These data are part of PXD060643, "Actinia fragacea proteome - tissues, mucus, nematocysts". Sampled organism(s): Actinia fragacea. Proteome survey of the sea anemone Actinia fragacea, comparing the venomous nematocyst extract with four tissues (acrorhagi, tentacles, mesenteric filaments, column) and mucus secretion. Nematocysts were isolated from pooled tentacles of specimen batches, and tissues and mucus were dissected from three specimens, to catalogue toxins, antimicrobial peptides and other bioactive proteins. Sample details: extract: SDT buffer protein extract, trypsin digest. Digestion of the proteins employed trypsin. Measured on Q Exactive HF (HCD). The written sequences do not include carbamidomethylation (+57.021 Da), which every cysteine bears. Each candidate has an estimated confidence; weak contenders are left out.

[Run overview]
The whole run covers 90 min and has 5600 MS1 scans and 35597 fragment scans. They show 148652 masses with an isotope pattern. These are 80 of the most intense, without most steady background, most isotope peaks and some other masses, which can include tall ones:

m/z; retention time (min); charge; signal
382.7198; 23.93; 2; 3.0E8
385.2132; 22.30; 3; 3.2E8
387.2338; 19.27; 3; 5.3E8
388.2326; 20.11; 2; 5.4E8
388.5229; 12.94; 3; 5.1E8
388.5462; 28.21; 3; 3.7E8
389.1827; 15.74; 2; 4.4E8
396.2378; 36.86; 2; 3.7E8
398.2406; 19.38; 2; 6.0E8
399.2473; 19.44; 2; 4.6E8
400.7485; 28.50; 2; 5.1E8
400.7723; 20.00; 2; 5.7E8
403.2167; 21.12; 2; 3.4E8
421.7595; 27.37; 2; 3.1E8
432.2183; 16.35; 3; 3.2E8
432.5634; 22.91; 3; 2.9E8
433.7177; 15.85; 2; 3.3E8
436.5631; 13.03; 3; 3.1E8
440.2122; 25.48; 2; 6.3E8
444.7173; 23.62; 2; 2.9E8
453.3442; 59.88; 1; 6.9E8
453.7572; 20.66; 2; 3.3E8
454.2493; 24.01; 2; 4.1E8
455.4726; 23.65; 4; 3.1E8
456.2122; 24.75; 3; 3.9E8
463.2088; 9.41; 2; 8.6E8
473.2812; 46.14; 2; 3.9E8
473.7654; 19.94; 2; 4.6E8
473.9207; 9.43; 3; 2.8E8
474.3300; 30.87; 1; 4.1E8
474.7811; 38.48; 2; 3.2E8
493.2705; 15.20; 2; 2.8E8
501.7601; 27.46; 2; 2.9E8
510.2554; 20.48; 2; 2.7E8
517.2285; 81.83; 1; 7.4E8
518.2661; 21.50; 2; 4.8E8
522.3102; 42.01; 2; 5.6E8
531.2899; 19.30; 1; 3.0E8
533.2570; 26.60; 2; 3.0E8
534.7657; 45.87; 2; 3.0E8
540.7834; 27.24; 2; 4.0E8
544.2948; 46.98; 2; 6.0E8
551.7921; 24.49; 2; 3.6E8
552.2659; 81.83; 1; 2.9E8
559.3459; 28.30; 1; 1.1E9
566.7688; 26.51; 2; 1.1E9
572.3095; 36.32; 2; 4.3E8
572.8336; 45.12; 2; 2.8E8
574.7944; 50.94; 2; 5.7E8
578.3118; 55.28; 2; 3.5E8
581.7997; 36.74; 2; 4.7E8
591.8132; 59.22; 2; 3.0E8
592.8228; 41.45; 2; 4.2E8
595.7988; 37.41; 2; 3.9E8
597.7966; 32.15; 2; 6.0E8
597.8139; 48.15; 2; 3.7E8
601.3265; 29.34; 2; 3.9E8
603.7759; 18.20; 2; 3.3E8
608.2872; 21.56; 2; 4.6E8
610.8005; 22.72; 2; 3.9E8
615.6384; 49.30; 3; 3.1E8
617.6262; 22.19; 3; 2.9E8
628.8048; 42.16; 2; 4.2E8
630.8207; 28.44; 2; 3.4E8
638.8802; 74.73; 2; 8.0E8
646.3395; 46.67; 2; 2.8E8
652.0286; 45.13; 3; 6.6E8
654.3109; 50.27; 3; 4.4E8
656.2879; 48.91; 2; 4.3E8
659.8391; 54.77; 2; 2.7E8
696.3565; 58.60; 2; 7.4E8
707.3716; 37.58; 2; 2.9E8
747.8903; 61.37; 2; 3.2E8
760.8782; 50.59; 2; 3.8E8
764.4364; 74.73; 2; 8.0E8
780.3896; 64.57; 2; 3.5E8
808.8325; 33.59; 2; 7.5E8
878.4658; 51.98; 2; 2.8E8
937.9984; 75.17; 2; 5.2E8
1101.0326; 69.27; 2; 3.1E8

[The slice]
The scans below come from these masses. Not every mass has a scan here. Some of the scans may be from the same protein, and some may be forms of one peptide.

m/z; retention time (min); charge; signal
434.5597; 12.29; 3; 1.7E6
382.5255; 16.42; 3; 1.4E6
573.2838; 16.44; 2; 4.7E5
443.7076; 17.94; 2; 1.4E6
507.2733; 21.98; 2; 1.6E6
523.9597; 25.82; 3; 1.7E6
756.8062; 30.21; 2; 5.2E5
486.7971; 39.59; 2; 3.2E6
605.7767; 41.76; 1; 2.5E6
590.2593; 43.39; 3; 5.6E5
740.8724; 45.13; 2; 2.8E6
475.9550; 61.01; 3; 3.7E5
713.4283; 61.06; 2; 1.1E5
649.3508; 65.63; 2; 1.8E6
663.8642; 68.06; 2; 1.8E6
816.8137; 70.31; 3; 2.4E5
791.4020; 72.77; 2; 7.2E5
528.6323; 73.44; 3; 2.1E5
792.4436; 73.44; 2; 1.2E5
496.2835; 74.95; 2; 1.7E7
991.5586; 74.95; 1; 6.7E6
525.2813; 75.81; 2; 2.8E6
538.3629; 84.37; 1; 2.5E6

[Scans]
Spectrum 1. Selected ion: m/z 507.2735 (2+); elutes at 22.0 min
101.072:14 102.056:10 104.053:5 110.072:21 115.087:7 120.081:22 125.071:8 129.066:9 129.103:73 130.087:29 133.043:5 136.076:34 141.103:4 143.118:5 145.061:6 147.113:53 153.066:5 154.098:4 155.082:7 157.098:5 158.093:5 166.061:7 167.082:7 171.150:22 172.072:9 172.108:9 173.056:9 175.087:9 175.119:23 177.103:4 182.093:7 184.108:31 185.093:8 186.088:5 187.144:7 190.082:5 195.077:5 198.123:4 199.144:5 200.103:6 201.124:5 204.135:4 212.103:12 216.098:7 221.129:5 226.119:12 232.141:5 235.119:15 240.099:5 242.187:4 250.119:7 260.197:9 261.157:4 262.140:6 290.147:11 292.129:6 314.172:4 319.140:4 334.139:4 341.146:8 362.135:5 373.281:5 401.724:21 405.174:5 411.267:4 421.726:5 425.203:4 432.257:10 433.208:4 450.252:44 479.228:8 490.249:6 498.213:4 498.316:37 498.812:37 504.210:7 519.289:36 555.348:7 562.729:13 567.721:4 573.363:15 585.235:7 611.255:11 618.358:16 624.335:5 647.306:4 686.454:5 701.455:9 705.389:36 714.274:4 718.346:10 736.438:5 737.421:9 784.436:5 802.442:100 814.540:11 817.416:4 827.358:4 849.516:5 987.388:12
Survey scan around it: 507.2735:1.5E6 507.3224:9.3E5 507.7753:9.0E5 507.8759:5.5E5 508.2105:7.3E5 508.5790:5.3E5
Fragment annotation: {"y1-NH3+": 158.093, "y1+": 175.119, "a2+": 184.108, "b2-NH3+": 195.077, "b2+": 212.103, "y2+": 232.141, "b3-NH3+": 292.129, "y8++": 401.724, "y4+": 432.257, "y9++": 450.252, "y5+": 519.289, "y6+": 618.358, "y7+": 705.389, "y8-H2O+": 784.436, "y8+": 802.442}
Likeliest peptide: NPPSVSSIGR (0.99)
Protein: Dynein light intermediate chain (LOC116299666, A0A6P8I6Q0, Actinia tenebrosa)
Looks chimeric with: QALKAELLK (2+), giving y1+ 147.113, b2+ 200.103, y2+ 260.197, y3+ 373.281, y5+ 573.363, y6+ 701.455, y7+ 814.540

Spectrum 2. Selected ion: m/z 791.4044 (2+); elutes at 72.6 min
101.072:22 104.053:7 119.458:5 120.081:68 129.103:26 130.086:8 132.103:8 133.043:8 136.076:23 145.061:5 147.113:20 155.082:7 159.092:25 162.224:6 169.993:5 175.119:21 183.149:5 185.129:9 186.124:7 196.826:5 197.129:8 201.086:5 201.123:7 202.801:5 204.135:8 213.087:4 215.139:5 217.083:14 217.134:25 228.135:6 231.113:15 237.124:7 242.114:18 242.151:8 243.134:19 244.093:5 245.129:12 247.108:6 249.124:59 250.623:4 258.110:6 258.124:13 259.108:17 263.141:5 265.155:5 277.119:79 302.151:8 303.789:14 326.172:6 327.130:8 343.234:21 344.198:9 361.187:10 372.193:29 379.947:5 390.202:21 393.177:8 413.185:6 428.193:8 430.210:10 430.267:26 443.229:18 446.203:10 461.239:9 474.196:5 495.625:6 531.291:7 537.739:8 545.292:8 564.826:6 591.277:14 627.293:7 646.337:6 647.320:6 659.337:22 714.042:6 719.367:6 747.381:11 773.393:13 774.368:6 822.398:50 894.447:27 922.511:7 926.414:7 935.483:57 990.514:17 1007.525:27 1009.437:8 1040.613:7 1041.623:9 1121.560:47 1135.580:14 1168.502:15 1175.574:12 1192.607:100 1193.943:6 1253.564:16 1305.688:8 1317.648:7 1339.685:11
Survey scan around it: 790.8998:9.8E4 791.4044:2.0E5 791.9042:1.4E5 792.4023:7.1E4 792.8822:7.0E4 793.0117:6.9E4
Fragment annotation: {"imm. F": 120.081, "y1-H2O+": 129.103, "y1-NH3+": 130.086, "imm. Y": 136.076, "y1+": 147.113, "imm. W": 159.092, "int. IA": 185.129, "int. PV": 197.129, "a2+": 249.124, "int. AW": 258.124, "b2-H2O+": 259.108, "b2+": 277.119, "y3+": 343.234, "b3-H2O+": 372.193, "b3+": 390.202, "y4+": 430.267, "b4-H2O+": 443.229, "b4+": 461.239, "y5+": 545.292, "b5+": 647.320, "y6+": 659.337, "y7+": 822.398, "y8+": 935.483, "y9+": 1121.560, "y10-NH3+": 1175.574, "y10+": 1192.607, "y11+": 1305.688}
Likeliest peptide: EFIAWLYNDSPVK (0.99)
Protein: alpha-L-fucosidase (LOC116295976, A0A6P8I4V7, Actinia tenebrosa)

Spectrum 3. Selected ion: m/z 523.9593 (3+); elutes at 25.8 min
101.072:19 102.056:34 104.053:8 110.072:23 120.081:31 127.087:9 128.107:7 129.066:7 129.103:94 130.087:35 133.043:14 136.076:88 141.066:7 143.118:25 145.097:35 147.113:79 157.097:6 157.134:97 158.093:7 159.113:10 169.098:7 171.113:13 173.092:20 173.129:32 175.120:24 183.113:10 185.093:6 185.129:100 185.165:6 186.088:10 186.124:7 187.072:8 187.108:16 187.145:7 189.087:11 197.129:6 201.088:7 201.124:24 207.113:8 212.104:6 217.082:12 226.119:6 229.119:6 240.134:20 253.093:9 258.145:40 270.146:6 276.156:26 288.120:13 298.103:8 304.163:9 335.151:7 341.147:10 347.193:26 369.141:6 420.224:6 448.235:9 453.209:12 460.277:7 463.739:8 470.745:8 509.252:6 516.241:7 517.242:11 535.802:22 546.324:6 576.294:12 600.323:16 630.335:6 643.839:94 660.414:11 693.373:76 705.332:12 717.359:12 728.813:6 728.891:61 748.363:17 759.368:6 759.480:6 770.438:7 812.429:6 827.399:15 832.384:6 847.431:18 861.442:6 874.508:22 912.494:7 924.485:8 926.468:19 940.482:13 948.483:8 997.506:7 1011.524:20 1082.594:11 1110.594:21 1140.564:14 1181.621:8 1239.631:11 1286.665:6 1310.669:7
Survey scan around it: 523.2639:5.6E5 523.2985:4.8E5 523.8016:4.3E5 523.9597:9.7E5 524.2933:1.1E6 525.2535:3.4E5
Fragment annotation: {"imm. E": 102.056, "y1-H2O+": 129.103, "y1-NH3+": 130.087, "y1+": 147.113, "a2+": 157.134, "b2+": 185.129, "y2-H2O+": 258.145, "y2+": 276.156, "y3+": 347.193, "y4+": 460.277, "y10++": 535.802, "y11++": 600.323, "y12++": 643.839, "y13++": 693.373, "y14++": 728.891, "y7+": 770.438, "a11+": 1082.594, "b11+": 1110.594, "y11-H2O+": 1181.621, "y12+": 1286.665}
Likeliest peptide: LAVSEGSRPVNIAEK (0.99)
Protein: Probable RNA polymerase II nuclear localization protein SLC7A6OS (LOC116287571, A0A6P8HBR3, Actinia tenebrosa)

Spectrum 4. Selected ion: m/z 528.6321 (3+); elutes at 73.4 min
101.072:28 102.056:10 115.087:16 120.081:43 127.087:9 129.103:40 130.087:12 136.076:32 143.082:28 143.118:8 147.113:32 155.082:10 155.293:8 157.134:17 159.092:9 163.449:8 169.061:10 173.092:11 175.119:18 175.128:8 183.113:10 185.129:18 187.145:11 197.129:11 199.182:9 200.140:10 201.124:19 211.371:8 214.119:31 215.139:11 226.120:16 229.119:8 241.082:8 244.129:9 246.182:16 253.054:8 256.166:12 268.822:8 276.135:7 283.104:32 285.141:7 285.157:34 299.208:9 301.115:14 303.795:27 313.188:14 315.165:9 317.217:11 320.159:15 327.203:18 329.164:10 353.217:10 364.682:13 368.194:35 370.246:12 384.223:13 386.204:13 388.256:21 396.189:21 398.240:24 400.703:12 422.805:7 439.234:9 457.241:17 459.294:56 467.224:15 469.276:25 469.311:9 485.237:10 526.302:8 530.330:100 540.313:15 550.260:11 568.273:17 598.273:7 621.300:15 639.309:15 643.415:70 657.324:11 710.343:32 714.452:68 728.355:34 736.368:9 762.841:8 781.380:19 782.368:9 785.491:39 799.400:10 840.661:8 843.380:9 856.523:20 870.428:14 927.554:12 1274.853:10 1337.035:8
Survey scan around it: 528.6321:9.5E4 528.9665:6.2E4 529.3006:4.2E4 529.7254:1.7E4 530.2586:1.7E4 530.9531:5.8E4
Fragment annotation: {"a1+": 102.056, "int. AA-CO": 115.087, "y1-H2O+": 129.103, "y1-NH3+": 130.087, "int. AA": 143.082, "y1+": 147.113, "int. AT-H2O": 155.082, "int. IA-CO": 157.134, "b2-H2O+": 169.061, "int. AT": 173.092, "int. IA": 185.129, "int. AAA": 214.119, "int. ATA-H2O": 226.120, "int. ATA": 244.129, "y2+": 246.182, "int. AAL": 256.166, "b3-H2O+": 283.104, "int. GNI": 285.157, "y3-H2O+": 299.208, "b3+": 301.115, "int. AAAV": 313.188, "int. ATAA": 315.165, "y3+": 317.217, "int. AAAL": 327.203, "y4-H2O+": 370.246, "y4+": 388.256, "b4-H2O+": 396.189, "a5+": 457.241, "y5+": 459.294, "b5-H2O+": 467.224, "b5+": 485.237, "y6+": 530.330, "b6-H2O+": 568.273, "b7-H2O+": 639.309, "y7+": 643.415, "b7+": 657.324, "b8-H2O+": 710.343, "y8+": 714.452, "b8+": 728.355, "b9-H2O+": 781.380, "b9-NH3+": 782.368, "y9+": 785.491, "b9+": 799.400, "y10+": 856.523, "b10+": 870.428, "y11+": 927.554}
Likeliest peptide: EGNIATAAAAALAAAAVK (0.99)
Protein: SWI/SNF complex subunit SMARCC2-like (LOC116287162, A0A6P8H2M2, Actinia tenebrosa)

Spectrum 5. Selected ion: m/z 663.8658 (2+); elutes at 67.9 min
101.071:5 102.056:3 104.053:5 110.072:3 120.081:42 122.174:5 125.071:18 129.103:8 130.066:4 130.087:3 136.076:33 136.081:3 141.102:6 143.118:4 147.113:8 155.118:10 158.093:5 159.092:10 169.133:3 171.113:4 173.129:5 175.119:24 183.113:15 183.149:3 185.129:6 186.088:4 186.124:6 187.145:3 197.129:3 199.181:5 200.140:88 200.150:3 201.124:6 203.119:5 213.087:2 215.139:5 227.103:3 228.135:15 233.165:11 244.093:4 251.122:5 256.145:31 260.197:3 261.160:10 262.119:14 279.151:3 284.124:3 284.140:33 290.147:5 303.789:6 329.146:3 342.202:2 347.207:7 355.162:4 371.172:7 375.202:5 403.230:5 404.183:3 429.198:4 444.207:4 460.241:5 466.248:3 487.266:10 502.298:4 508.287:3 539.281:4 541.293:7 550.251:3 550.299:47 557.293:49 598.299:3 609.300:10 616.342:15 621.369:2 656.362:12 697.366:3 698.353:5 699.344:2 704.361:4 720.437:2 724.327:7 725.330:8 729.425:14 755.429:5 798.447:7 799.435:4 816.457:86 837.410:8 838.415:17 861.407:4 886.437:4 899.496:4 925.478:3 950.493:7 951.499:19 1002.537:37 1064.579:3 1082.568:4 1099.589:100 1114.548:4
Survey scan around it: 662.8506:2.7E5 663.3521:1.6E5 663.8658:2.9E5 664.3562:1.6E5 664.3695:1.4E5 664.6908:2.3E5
Fragment annotation: {"y1-NH3+": 158.093, "imm. W": 159.092, "int. SL-CO": 173.129, "y1+": 175.119, "int. SL-H2O": 183.113, "a2+": 200.140, "int. SL": 201.124, "b2+": 228.135, "int. PW-CO": 256.145, "int. PW": 284.140, "y2+": 290.147, "int. PWS": 371.172, "y3+": 403.230, "y4+": 502.298, "y9-H2O++": 541.293, "y9++": 550.299, "b5+": 598.299, "y5+": 616.342, "int. PWSLNV": 697.366, "y6+": 729.425, "y7-H2O+": 798.447, "y7-NH3+": 799.435, "y7+": 816.457, "y8+": 1002.537, "y9-NH3+": 1082.568, "y9+": 1099.589}
Likeliest peptide: NIPWSLNVLDR (0.99)
Protein: LOW QUALITY PROTEIN: uncharacterized protein LOC116304999 (LOC116304999, A0A6P8IXM8, Actinia tenebrosa)

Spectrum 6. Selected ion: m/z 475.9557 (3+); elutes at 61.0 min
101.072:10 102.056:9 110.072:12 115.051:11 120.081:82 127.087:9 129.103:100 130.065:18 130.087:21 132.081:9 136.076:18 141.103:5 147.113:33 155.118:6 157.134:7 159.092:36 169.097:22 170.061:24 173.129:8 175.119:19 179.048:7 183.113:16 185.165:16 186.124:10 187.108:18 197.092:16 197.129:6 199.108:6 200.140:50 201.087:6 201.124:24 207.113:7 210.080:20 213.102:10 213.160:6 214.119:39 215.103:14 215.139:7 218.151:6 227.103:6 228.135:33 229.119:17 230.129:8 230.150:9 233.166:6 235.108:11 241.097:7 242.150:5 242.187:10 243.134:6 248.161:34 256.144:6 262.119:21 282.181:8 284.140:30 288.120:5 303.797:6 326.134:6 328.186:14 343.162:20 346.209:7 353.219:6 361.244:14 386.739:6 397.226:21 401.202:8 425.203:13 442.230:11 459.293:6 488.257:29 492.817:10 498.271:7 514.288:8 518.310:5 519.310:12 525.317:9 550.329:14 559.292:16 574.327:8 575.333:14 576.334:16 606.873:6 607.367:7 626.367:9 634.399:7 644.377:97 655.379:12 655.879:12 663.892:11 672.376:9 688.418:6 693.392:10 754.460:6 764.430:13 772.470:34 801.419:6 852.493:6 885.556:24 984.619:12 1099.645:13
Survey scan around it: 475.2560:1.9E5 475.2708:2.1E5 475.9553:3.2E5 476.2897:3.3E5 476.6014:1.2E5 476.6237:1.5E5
Fragment annotation: {"y1-H2O+": 129.103, "y1-NH3+": 130.087, "y1+": 147.113, "imm. W": 159.092, "a2+": 186.124, "b2-NH3+": 197.092, "b2+": 214.119, "y2-H2O+": 230.150, "y2+": 248.161, "int. LDV": 328.186, "int. NLD": 343.162, "y3+": 361.244, "y6++": 386.739, "int. PWI": 397.226, "b4-NH3+": 425.203, "b4+": 442.230, "y8++": 492.817, "int. PWIT": 498.271, "int. LKPW": 525.317, "y9++": 550.329, "y10++": 606.873, "y5-H2O+": 626.367, "y5+": 644.377, "y11-NH3++": 655.379, "y11-NH3++ M+1": 655.879, "y11++": 663.892, "y6-H2O+": 754.460, "y6+": 772.470, "y7+": 885.556, "y8+": 984.619, "y9+": 1099.645}
Likeliest peptide: VNLDVLKPWITK (0.99)
Protein: Serine/arginine repetitive matrix protein 1 (LOC116302289, A0A6P8IKF5, Actinia tenebrosa)

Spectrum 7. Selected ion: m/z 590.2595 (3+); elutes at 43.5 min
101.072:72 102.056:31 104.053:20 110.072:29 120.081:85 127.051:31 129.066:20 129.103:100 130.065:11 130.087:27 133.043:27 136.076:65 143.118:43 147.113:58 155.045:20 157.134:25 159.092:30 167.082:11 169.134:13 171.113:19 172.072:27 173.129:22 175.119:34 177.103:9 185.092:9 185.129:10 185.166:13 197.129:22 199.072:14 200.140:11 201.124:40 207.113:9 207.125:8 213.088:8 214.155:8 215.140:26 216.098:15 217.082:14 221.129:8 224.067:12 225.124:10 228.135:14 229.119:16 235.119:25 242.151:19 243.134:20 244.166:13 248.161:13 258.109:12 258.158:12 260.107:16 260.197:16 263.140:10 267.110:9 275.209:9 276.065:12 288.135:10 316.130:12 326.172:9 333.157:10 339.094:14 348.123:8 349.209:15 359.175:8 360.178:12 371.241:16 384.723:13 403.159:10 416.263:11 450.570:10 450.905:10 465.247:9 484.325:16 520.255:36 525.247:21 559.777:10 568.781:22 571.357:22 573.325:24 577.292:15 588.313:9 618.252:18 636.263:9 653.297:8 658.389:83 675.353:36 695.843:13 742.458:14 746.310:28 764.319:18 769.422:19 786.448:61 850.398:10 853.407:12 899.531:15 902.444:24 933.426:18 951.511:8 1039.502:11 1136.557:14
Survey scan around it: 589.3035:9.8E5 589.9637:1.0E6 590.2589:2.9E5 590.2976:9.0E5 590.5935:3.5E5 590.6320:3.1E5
Fragment annotation: {"imm. H": 110.072, "y1-H2O+": 129.103, "y1-NH3+": 130.087, "imm. C(cam)": 133.043, "imm. Y": 136.076, "y1+": 147.113, "b2-NH3+": 155.045, "imm. W": 159.092, "b2+": 172.072, "y2+": 260.197, "y8++": 520.255, "y9++": 568.781, "y7+": 902.444, "y8+": 1039.502, "y9+": 1136.557}
Likeliest peptide: GNCDWPHGYCVYIK (0.90)
Protein: Small cysteine-rich protein 2-like (Ate-SCRiP, A0A3P8MJV5, Actinia tenebrosa)

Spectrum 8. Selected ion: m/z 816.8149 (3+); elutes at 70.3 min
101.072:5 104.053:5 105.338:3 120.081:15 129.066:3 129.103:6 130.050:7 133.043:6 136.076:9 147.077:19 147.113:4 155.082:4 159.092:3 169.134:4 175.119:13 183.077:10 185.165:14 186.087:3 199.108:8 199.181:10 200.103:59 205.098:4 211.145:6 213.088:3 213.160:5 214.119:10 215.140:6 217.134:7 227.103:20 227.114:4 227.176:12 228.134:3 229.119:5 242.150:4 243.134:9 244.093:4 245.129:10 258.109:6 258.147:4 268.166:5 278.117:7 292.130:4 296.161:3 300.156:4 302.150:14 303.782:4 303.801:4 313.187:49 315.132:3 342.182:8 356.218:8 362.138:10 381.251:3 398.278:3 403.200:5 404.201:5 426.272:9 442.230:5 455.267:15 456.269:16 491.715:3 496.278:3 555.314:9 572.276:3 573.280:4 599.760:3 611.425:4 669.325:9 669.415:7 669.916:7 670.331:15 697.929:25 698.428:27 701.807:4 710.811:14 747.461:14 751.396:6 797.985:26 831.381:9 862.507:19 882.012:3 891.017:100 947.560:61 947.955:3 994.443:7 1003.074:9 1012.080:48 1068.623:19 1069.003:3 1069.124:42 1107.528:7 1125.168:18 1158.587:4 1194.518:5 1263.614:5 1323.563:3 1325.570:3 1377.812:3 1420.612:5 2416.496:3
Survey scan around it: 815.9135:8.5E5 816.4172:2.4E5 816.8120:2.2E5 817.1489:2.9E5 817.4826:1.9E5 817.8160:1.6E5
Fragment annotation: {"imm. Q": 101.072, "int. GP": 155.082, "y1+": 175.119, "b2-NH3+": 183.077, "int. LL-CO": 199.181, "b2+": 200.103, "int. PL": 211.145, "int. LE-CO": 215.140, "int. LL": 227.176, "int. QL": 242.150, "int. LE": 243.134, "int. TVG": 258.147, "b3-NH3+": 296.161, "int. ELG": 300.156, "b3+": 313.187, "int. LLE": 356.218, "a4+": 398.278, "b4+": 426.272, "b5+": 555.314, "y5+": 611.425, "y12++": 669.415, "y12++ M+1": 669.916, "y13++": 697.929, "y13++ M+1": 698.428, "y14++": 747.461, "y15++": 797.985, "y16++": 862.507, "y17-H2O++": 882.012, "y17++": 891.017, "y18++": 947.560, "y19-H2O++": 1003.074, "y19++": 1012.080, "y20++": 1068.623, "y20++ M+1": 1069.124, "y21++": 1125.168, "y13-NH3+": 1377.812}
Likeliest peptide: AQLLELGETVGPVTATTRPLLLR (0.99)
Protein: LEM domain-containing protein 2 (LOC116297582, A0A6P8HZ84, Actinia tenebrosa)

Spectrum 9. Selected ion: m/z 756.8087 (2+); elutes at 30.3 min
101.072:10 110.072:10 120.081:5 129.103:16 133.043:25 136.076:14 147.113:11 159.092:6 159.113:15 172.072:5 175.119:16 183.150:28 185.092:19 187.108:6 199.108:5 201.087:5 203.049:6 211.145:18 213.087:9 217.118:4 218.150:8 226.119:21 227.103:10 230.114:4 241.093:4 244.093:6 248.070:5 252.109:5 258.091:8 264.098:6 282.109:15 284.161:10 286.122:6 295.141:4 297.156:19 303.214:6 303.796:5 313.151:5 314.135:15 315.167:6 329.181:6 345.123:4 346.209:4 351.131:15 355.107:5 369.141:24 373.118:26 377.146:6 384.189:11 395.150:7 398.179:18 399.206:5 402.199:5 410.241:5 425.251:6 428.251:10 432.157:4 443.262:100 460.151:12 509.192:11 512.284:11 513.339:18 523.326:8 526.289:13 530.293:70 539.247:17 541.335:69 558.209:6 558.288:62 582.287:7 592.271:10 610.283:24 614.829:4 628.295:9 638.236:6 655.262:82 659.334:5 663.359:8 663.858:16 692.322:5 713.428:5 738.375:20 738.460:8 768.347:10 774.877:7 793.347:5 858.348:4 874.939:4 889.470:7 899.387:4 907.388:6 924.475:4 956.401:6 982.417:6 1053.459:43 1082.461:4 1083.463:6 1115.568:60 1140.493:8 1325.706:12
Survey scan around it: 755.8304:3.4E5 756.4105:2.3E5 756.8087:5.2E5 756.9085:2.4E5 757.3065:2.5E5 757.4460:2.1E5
Fragment annotation: {"imm. Q": 101.072, "imm. H": 110.072, "imm. C(cam)": 133.043, "a2+": 185.092, "b2+": 213.087, "y2-NH3+": 244.093, "int. PGM": 286.122, "a3+": 345.123, "b3-H2O+": 355.107, "b3+": 373.118, "int. PCH": 395.150, "y3+": 398.179, "int. PGML": 399.206, "a4+": 432.157, "b4+": 460.151, "int. PCHN": 509.192, "y4+": 558.209, "y5-NH3+": 638.236, "y5+": 655.262, "y6+": 768.347, "b8+": 858.348, "y7+": 899.387, "y8+": 956.401, "y9+": 1053.459, "y10+": 1140.493}
Likeliest peptide: DPCSPGMLPCHNQ (0.99)
Protein: Small cysteine-rich protein 2-like (Ate-SCRiP, A0A3P8MJV5, Actinia tenebrosa)

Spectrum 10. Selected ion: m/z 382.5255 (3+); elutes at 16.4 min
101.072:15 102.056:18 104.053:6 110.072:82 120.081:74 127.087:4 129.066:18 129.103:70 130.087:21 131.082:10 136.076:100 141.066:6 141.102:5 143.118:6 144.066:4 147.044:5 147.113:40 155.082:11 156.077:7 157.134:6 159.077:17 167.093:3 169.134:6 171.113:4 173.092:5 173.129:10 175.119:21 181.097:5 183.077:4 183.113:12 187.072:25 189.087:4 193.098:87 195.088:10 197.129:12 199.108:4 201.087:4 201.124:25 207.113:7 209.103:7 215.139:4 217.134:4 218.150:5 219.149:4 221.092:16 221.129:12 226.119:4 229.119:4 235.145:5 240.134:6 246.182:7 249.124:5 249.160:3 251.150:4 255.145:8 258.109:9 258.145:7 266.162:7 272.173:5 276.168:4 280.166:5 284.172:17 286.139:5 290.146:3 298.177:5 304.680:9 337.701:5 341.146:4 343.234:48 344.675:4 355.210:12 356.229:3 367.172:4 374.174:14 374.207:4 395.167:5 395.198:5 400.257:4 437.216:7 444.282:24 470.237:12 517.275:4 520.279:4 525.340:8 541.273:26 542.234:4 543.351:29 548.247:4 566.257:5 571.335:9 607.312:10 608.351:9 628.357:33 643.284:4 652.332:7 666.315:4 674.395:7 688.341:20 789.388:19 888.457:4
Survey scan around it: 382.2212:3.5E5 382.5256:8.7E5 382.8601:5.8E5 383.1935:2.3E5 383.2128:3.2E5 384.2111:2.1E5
Fragment annotation: {"a2+": 101.072, "imm. E": 102.056, "imm. H": 110.072, "imm. F": 120.081, "b2+": 129.066, "y1-H2O+": 129.103, "y1-NH3+": 130.087, "y1+": 147.113, "b3+": 258.109, "y2-H2O+": 266.162, "y2+": 284.172, "int. GEV": 286.139, "y6++": 344.675, "y3+": 355.210, "int. ADAH": 395.167, "y7++": 395.198, "y4+": 470.237, "y5+": 541.273, "y6+": 688.341, "y7+": 789.388, "y8+": 888.457}
Likeliest peptide: AGEVTFADAHK (0.99)
Protein: Serine/arginine-rich splicing factor 5-like (LOC116291321, A0A6P8HF34, Actinia tenebrosa)

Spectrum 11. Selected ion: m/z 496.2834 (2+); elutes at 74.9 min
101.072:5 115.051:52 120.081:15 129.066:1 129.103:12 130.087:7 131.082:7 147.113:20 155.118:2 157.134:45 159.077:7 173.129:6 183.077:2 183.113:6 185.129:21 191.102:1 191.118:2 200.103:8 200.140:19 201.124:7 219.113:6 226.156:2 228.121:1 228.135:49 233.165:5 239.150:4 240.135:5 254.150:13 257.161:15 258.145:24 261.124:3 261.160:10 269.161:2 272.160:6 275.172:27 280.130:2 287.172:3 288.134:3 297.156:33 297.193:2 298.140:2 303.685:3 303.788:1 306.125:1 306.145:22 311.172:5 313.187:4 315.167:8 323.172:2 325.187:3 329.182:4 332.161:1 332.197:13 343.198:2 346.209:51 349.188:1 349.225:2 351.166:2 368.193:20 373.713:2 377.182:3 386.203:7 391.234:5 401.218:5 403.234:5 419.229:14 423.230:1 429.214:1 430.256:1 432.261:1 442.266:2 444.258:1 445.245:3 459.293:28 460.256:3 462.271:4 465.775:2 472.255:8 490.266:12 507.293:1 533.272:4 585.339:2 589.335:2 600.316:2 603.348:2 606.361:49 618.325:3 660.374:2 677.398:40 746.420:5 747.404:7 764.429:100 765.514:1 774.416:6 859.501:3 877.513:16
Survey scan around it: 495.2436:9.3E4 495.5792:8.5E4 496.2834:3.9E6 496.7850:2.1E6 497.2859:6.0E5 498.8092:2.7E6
Fragment annotation: {"imm. Q": 101.072, "imm. F": 120.081, "y1-H2O+": 129.103, "y1-NH3+": 130.087, "int. TG-CO": 131.082, "y1+": 147.113, "int. TG": 159.077, "int. QA": 200.103, "a2+": 200.140, "y2-NH3+": 201.124, "b2+": 228.135, "int. FL-CO": 233.165, "int. ITG-H2O": 254.150, "int. FL": 261.160, "int. ITG": 272.160, "int. TGF-H2O": 288.134, "y5++": 303.685, "int. TGF": 306.145, "b3-H2O+": 311.172, "int. LQA": 313.187, "b3+": 329.182, "y6++": 332.197, "y3+": 346.209, "b4-H2O+": 368.193, "y7-H2O++": 373.713, "b4+": 386.203, "int. ITGF": 419.229, "y8-H2O++": 430.256, "y4-NH3+": 442.266, "y4+": 459.293, "int. FLQA": 460.256, "b5+": 533.272, "y5-NH3+": 589.335, "y5+": 606.361, "y7-H2O+": 746.420, "y7-NH3+": 747.404, "y7+": 764.429, "b7+": 774.416, "y8-H2O+": 859.501, "y8+": 877.513}
Likeliest peptide: NITGFLQAK (0.99)
Protein: Serine/arginine repetitive matrix protein 1 (LOC116302289, A0A6P8IKF5, Actinia tenebrosa)

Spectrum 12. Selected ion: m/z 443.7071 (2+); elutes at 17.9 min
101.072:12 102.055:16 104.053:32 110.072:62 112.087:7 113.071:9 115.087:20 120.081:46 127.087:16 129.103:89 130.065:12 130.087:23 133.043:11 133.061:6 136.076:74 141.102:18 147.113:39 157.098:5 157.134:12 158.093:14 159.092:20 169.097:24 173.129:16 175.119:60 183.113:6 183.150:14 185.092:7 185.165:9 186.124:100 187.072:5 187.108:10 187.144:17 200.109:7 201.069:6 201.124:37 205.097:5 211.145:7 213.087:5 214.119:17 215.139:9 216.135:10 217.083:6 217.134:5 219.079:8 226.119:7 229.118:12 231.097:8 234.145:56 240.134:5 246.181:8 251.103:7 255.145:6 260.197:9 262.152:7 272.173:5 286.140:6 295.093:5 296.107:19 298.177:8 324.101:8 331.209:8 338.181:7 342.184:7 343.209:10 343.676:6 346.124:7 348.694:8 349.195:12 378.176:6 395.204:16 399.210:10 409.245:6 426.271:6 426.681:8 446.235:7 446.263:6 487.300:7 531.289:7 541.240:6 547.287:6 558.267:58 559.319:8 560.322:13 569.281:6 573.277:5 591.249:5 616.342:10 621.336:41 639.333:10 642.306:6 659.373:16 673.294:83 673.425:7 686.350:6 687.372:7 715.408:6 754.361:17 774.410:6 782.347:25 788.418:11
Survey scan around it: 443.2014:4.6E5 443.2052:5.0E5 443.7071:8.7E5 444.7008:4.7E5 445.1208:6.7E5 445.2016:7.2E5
Fragment annotation: {"imm. R-NH3": 112.087, "imm. Y": 136.076, "y1-NH3+": 158.093, "y1+": 175.119, "a2+": 186.124, "b2+": 214.119, "y2+": 338.181, "y3-NH3+": 378.176, "y3+": 395.204, "y4-NH3+": 541.240, "y4+": 558.267, "y5+": 673.294}
Likeliest peptide: NVDYGYR (0.98)
Protein: Serine/arginine-rich splicing factor 5-like (LOC116291321, A0A6P8HF34, Actinia tenebrosa)

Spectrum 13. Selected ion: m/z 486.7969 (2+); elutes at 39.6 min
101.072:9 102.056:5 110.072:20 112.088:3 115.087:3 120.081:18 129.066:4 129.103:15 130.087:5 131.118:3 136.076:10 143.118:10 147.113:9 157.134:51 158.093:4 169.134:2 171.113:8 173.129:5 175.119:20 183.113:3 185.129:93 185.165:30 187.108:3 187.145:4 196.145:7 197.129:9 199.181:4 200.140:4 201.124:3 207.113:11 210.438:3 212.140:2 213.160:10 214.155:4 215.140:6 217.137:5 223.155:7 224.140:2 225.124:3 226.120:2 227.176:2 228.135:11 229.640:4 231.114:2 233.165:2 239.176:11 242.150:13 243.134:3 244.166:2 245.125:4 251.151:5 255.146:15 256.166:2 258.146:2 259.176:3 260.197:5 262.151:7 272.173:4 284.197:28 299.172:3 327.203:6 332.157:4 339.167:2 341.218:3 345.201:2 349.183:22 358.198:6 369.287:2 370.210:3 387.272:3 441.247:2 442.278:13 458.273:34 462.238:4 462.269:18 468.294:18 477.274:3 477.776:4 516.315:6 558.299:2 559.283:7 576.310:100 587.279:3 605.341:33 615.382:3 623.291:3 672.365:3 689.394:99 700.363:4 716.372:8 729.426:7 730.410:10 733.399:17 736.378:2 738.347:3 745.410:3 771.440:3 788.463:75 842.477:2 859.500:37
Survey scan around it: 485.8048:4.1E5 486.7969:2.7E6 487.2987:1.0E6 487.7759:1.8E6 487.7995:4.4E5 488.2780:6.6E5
Fragment annotation: {"imm. R-NH3": 112.088, "int. AV-CO": 143.118, "a2+": 157.134, "y1-NH3+": 158.093, "int. AV": 171.113, "int. LS-CO": 173.129, "y1+": 175.119, "int. LS-H2O": 183.113, "b2+": 185.129, "int. VI-CO": 185.165, "int. IN-CO": 200.140, "int. LS": 201.124, "int. VI": 213.160, "int. IN": 228.135, "y2-NH3+": 245.125, "y2+": 262.151, "b3+": 284.197, "int. VIN": 327.203, "y3-NH3+": 332.157, "int. INL": 341.218, "y6++": 345.201, "y3+": 349.183, "y4+": 462.269, "y5-H2O+": 558.299, "y5-NH3+": 559.283, "y5+": 576.310, "y6-NH3+": 672.365, "y6+": 689.394, "y7-NH3+": 771.440, "y7+": 788.463, "y8-NH3+": 842.477, "y8+": 859.500}
Likeliest peptide: LAVINLSSR (0.99)
Protein: Serine/arginine-rich splicing factor 5-like (LOC116291321, A0A6P8HF34, Actinia tenebrosa)

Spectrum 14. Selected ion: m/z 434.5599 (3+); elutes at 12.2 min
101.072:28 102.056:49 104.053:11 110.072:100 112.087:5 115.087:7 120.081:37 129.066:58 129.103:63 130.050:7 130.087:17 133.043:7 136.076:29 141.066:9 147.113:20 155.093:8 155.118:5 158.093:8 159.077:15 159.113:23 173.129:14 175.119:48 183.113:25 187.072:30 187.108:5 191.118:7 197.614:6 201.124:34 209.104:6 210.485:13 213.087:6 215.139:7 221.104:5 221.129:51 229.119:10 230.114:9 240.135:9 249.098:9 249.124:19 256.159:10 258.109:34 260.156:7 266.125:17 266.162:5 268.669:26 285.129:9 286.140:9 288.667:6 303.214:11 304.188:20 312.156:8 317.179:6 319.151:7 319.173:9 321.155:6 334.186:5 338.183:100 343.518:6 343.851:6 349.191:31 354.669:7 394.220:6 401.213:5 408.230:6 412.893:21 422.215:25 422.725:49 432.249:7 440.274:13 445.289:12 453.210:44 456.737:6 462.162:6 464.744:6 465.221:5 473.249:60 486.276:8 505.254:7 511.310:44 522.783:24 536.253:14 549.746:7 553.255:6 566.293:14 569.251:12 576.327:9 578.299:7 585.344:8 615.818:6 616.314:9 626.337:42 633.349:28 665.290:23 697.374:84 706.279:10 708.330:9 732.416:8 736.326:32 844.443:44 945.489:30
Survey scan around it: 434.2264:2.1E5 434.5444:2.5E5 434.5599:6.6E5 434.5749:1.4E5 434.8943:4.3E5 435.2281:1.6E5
Compared with scan 10, this peptide measures about 156.10 Da heavier. Shared peaks include scan 10's b2+ and b3+. Moved by the same mass: scan 10's y1+ to 303.214 (y2+ here), y2+ to 440.274 (y3+ here), y3+ to 511.310 (y4+ here), y4+ to 626.337 (y5+ here), y5+ to 697.374 (y6+ here).
Fragment annotation: {"a2+": 101.072, "imm. E": 102.056, "imm. H": 110.072, "imm. R-NH3": 112.087, "imm. F": 120.081, "b2+": 129.066, "y1-NH3+": 158.093, "int. GE-CO": 159.077, "int. VT-CO": 173.129, "y1+": 175.119, "int. VT-H2O": 183.113, "int. GE": 187.072, "int. VT": 201.124, "int. AH": 209.104, "int. TF-CO": 221.129, "int. EV": 229.119, "a3+": 230.114, "int. TF": 249.124, "y4++": 256.159, "b3+": 258.109, "int. HK": 266.162, "int. GEV": 286.140, "y2+": 303.214, "y6++": 349.191, "y7++": 422.725, "y3+": 440.274, "y8++": 473.249, "y4+": 511.310, "y9++": 522.783, "y10-H2O++": 578.299, "y11++": 615.818, "y11++ M+1": 616.314, "y5+": 626.337, "y6+": 697.374, "y7+": 844.443, "y8+": 945.489}
Likeliest peptide: AGEVTFADAHKR (0.99)
Protein: Serine/arginine-rich splicing factor 5-like (LOC116291321, A0A6P8HF34, Actinia tenebrosa)

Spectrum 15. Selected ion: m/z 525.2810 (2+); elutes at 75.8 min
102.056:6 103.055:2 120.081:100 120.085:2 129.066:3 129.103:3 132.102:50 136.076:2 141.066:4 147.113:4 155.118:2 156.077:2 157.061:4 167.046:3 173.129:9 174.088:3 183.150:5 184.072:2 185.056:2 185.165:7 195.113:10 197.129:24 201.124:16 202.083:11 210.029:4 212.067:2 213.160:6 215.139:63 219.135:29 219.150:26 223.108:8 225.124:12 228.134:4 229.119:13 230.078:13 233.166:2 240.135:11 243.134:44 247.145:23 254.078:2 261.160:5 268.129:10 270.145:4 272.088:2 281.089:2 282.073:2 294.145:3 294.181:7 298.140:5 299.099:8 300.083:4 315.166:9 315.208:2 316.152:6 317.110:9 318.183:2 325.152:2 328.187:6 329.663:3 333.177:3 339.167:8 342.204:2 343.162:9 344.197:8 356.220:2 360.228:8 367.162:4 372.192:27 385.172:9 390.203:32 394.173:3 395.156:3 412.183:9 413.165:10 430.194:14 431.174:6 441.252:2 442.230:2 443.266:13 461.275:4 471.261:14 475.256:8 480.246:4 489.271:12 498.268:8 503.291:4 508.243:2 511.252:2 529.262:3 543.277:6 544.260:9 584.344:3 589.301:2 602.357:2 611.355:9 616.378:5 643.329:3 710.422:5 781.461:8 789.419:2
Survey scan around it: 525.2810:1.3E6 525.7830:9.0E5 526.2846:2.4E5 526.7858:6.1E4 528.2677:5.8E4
Fragment annotation: -
Likeliest peptide: unknown

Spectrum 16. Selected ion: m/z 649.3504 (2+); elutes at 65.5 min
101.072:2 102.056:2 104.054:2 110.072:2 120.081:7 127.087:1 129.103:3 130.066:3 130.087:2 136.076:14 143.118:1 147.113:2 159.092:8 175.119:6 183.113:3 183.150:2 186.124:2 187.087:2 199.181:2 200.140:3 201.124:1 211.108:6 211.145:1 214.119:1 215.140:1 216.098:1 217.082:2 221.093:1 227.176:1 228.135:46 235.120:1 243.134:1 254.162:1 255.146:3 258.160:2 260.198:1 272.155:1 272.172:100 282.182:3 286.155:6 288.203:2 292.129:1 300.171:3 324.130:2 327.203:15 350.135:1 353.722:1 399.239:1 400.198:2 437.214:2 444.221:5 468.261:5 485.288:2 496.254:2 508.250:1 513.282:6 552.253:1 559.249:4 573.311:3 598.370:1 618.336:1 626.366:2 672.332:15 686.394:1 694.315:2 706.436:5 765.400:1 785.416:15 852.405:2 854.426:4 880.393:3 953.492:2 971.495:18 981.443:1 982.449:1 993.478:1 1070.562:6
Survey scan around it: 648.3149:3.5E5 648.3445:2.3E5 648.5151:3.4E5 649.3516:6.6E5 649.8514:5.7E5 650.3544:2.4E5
Fragment annotation: {"imm. W": 159.092, "y1+": 175.119, "int. NV-CO": 186.124, "int. IL-CO": 199.181, "a2+": 200.140, "b2-NH3+": 211.108, "int. NV": 214.119, "int. IL": 227.176, "b2+": 228.135, "y2-H2O+": 254.162, "y2-NH3+": 255.146, "int. VW-CO": 258.160, "y2+": 272.172, "int. VW": 286.155, "int. WI": 300.171, "b3+": 327.203, "int. VWI": 399.239, "int. NVW": 400.198, "y4+": 444.221, "a4+": 485.288, "b4-NH3+": 496.254, "b4+": 513.282, "y5+": 559.249, "a5+": 598.370, "b5+": 626.366, "y6+": 672.332, "y7+": 785.416, "y8-H2O+": 953.492, "y8+": 971.495, "y9+": 1070.562}
Likeliest peptide: LNVWILDGDPR (0.99)
Protein: Dynein light intermediate chain (LOC116299666, A0A6P8I6Q0, Actinia tenebrosa)

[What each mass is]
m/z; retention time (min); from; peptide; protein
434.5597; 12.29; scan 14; AGEVTFADAHKR; Serine/arginine-rich splicing factor 5-like (A0A6P8HF34)
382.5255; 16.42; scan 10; AGEVTFADAHK; Serine/arginine-rich splicing factor 5-like (A0A6P8HF34)
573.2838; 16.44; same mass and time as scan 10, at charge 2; AGEVTFADAHK; Serine/arginine-rich splicing factor 5-like (A0A6P8HF34)
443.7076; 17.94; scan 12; NVDYGYR; Serine/arginine-rich splicing factor 5-like (A0A6P8HF34)
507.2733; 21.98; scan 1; NPPSVSSIGR; Dynein light intermediate chain (A0A6P8I6Q0)
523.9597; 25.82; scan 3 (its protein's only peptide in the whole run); LAVSEGSRPVNIAEK; Probable RNA polymerase II nuclear localization protein SLC7A6OS (A0A6P8HBR3) (rests on one peptide)
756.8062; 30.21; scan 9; DPCSPGMLPCHNQ; Ate-SCRiP
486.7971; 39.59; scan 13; LAVINLSSR; Serine/arginine-rich splicing factor 5-like (A0A6P8HF34)
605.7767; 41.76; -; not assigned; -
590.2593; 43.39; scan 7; GNCDWPHGYCVYIK; Ate-SCRiP
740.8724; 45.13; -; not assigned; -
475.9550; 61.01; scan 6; VNLDVLKPWITK; Serine/arginine repetitive matrix protein 1 (A0A6P8IKF5)
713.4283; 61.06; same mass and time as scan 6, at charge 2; VNLDVLKPWITK; Serine/arginine repetitive matrix protein 1 (A0A6P8IKF5)
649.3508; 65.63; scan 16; LNVWILDGDPR; Dynein light intermediate chain (A0A6P8I6Q0)
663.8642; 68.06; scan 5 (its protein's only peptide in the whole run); NIPWSLNVLDR; LOW QUALITY PROTEIN: uncharacterized protein LOC116304999 (A0A6P8IXM8) (rests on one peptide)
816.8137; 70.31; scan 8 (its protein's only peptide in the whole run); AQLLELGETVGPVTATTRPLLLR; LEM domain-containing protein 2 (A0A6P8HZ84) (rests on one peptide)
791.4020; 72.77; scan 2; EFIAWLYNDSPVK; alpha-L-fucosidase (A0A6P8I4V7)
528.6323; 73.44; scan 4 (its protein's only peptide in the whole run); EGNIATAAAAALAAAAVK; SWI/SNF complex subunit SMARCC2-like (A0A6P8H2M2) (rests on one peptide)
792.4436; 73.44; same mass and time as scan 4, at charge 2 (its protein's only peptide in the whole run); EGNIATAAAAALAAAAVK; SWI/SNF complex subunit SMARCC2-like (A0A6P8H2M2) (rests on one peptide)
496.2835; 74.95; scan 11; NITGFLQAK; Serine/arginine repetitive matrix protein 1 (A0A6P8IKF5)
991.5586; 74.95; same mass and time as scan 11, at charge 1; NITGFLQAK; Serine/arginine repetitive matrix protein 1 (A0A6P8IKF5)
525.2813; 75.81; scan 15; not assigned; -
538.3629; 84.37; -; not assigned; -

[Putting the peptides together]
- Scans 1 and 16: 2 peptides of Dynein light intermediate chain (LOC116299666, A0A6P8I6Q0, Actinia tenebrosa). These scans cover residues 85-95 and 352-361 of its 474 residues.
- Scans 6 and 11: 2 peptides of Serine/arginine repetitive matrix protein 1 (LOC116302289, A0A6P8IKF5, Actinia tenebrosa). These scans cover residues 44-55 and 90-98 of its 1340 residues.
- Scans 7 and 9: 2 peptides of Small cysteine-rich protein 2-like (Ate-SCRiP, A0A3P8MJV5, Actinia tenebrosa). These scans cover residues 53-79 of its 98 residues.
- Scans 10, 12, 13 and 14: 4 peptides of Serine/arginine-rich splicing factor 5-like (LOC116291321, A0A6P8HF34, Actinia tenebrosa). These scans cover residues 80-86, 112-120 and 133-144 of its 324 residues.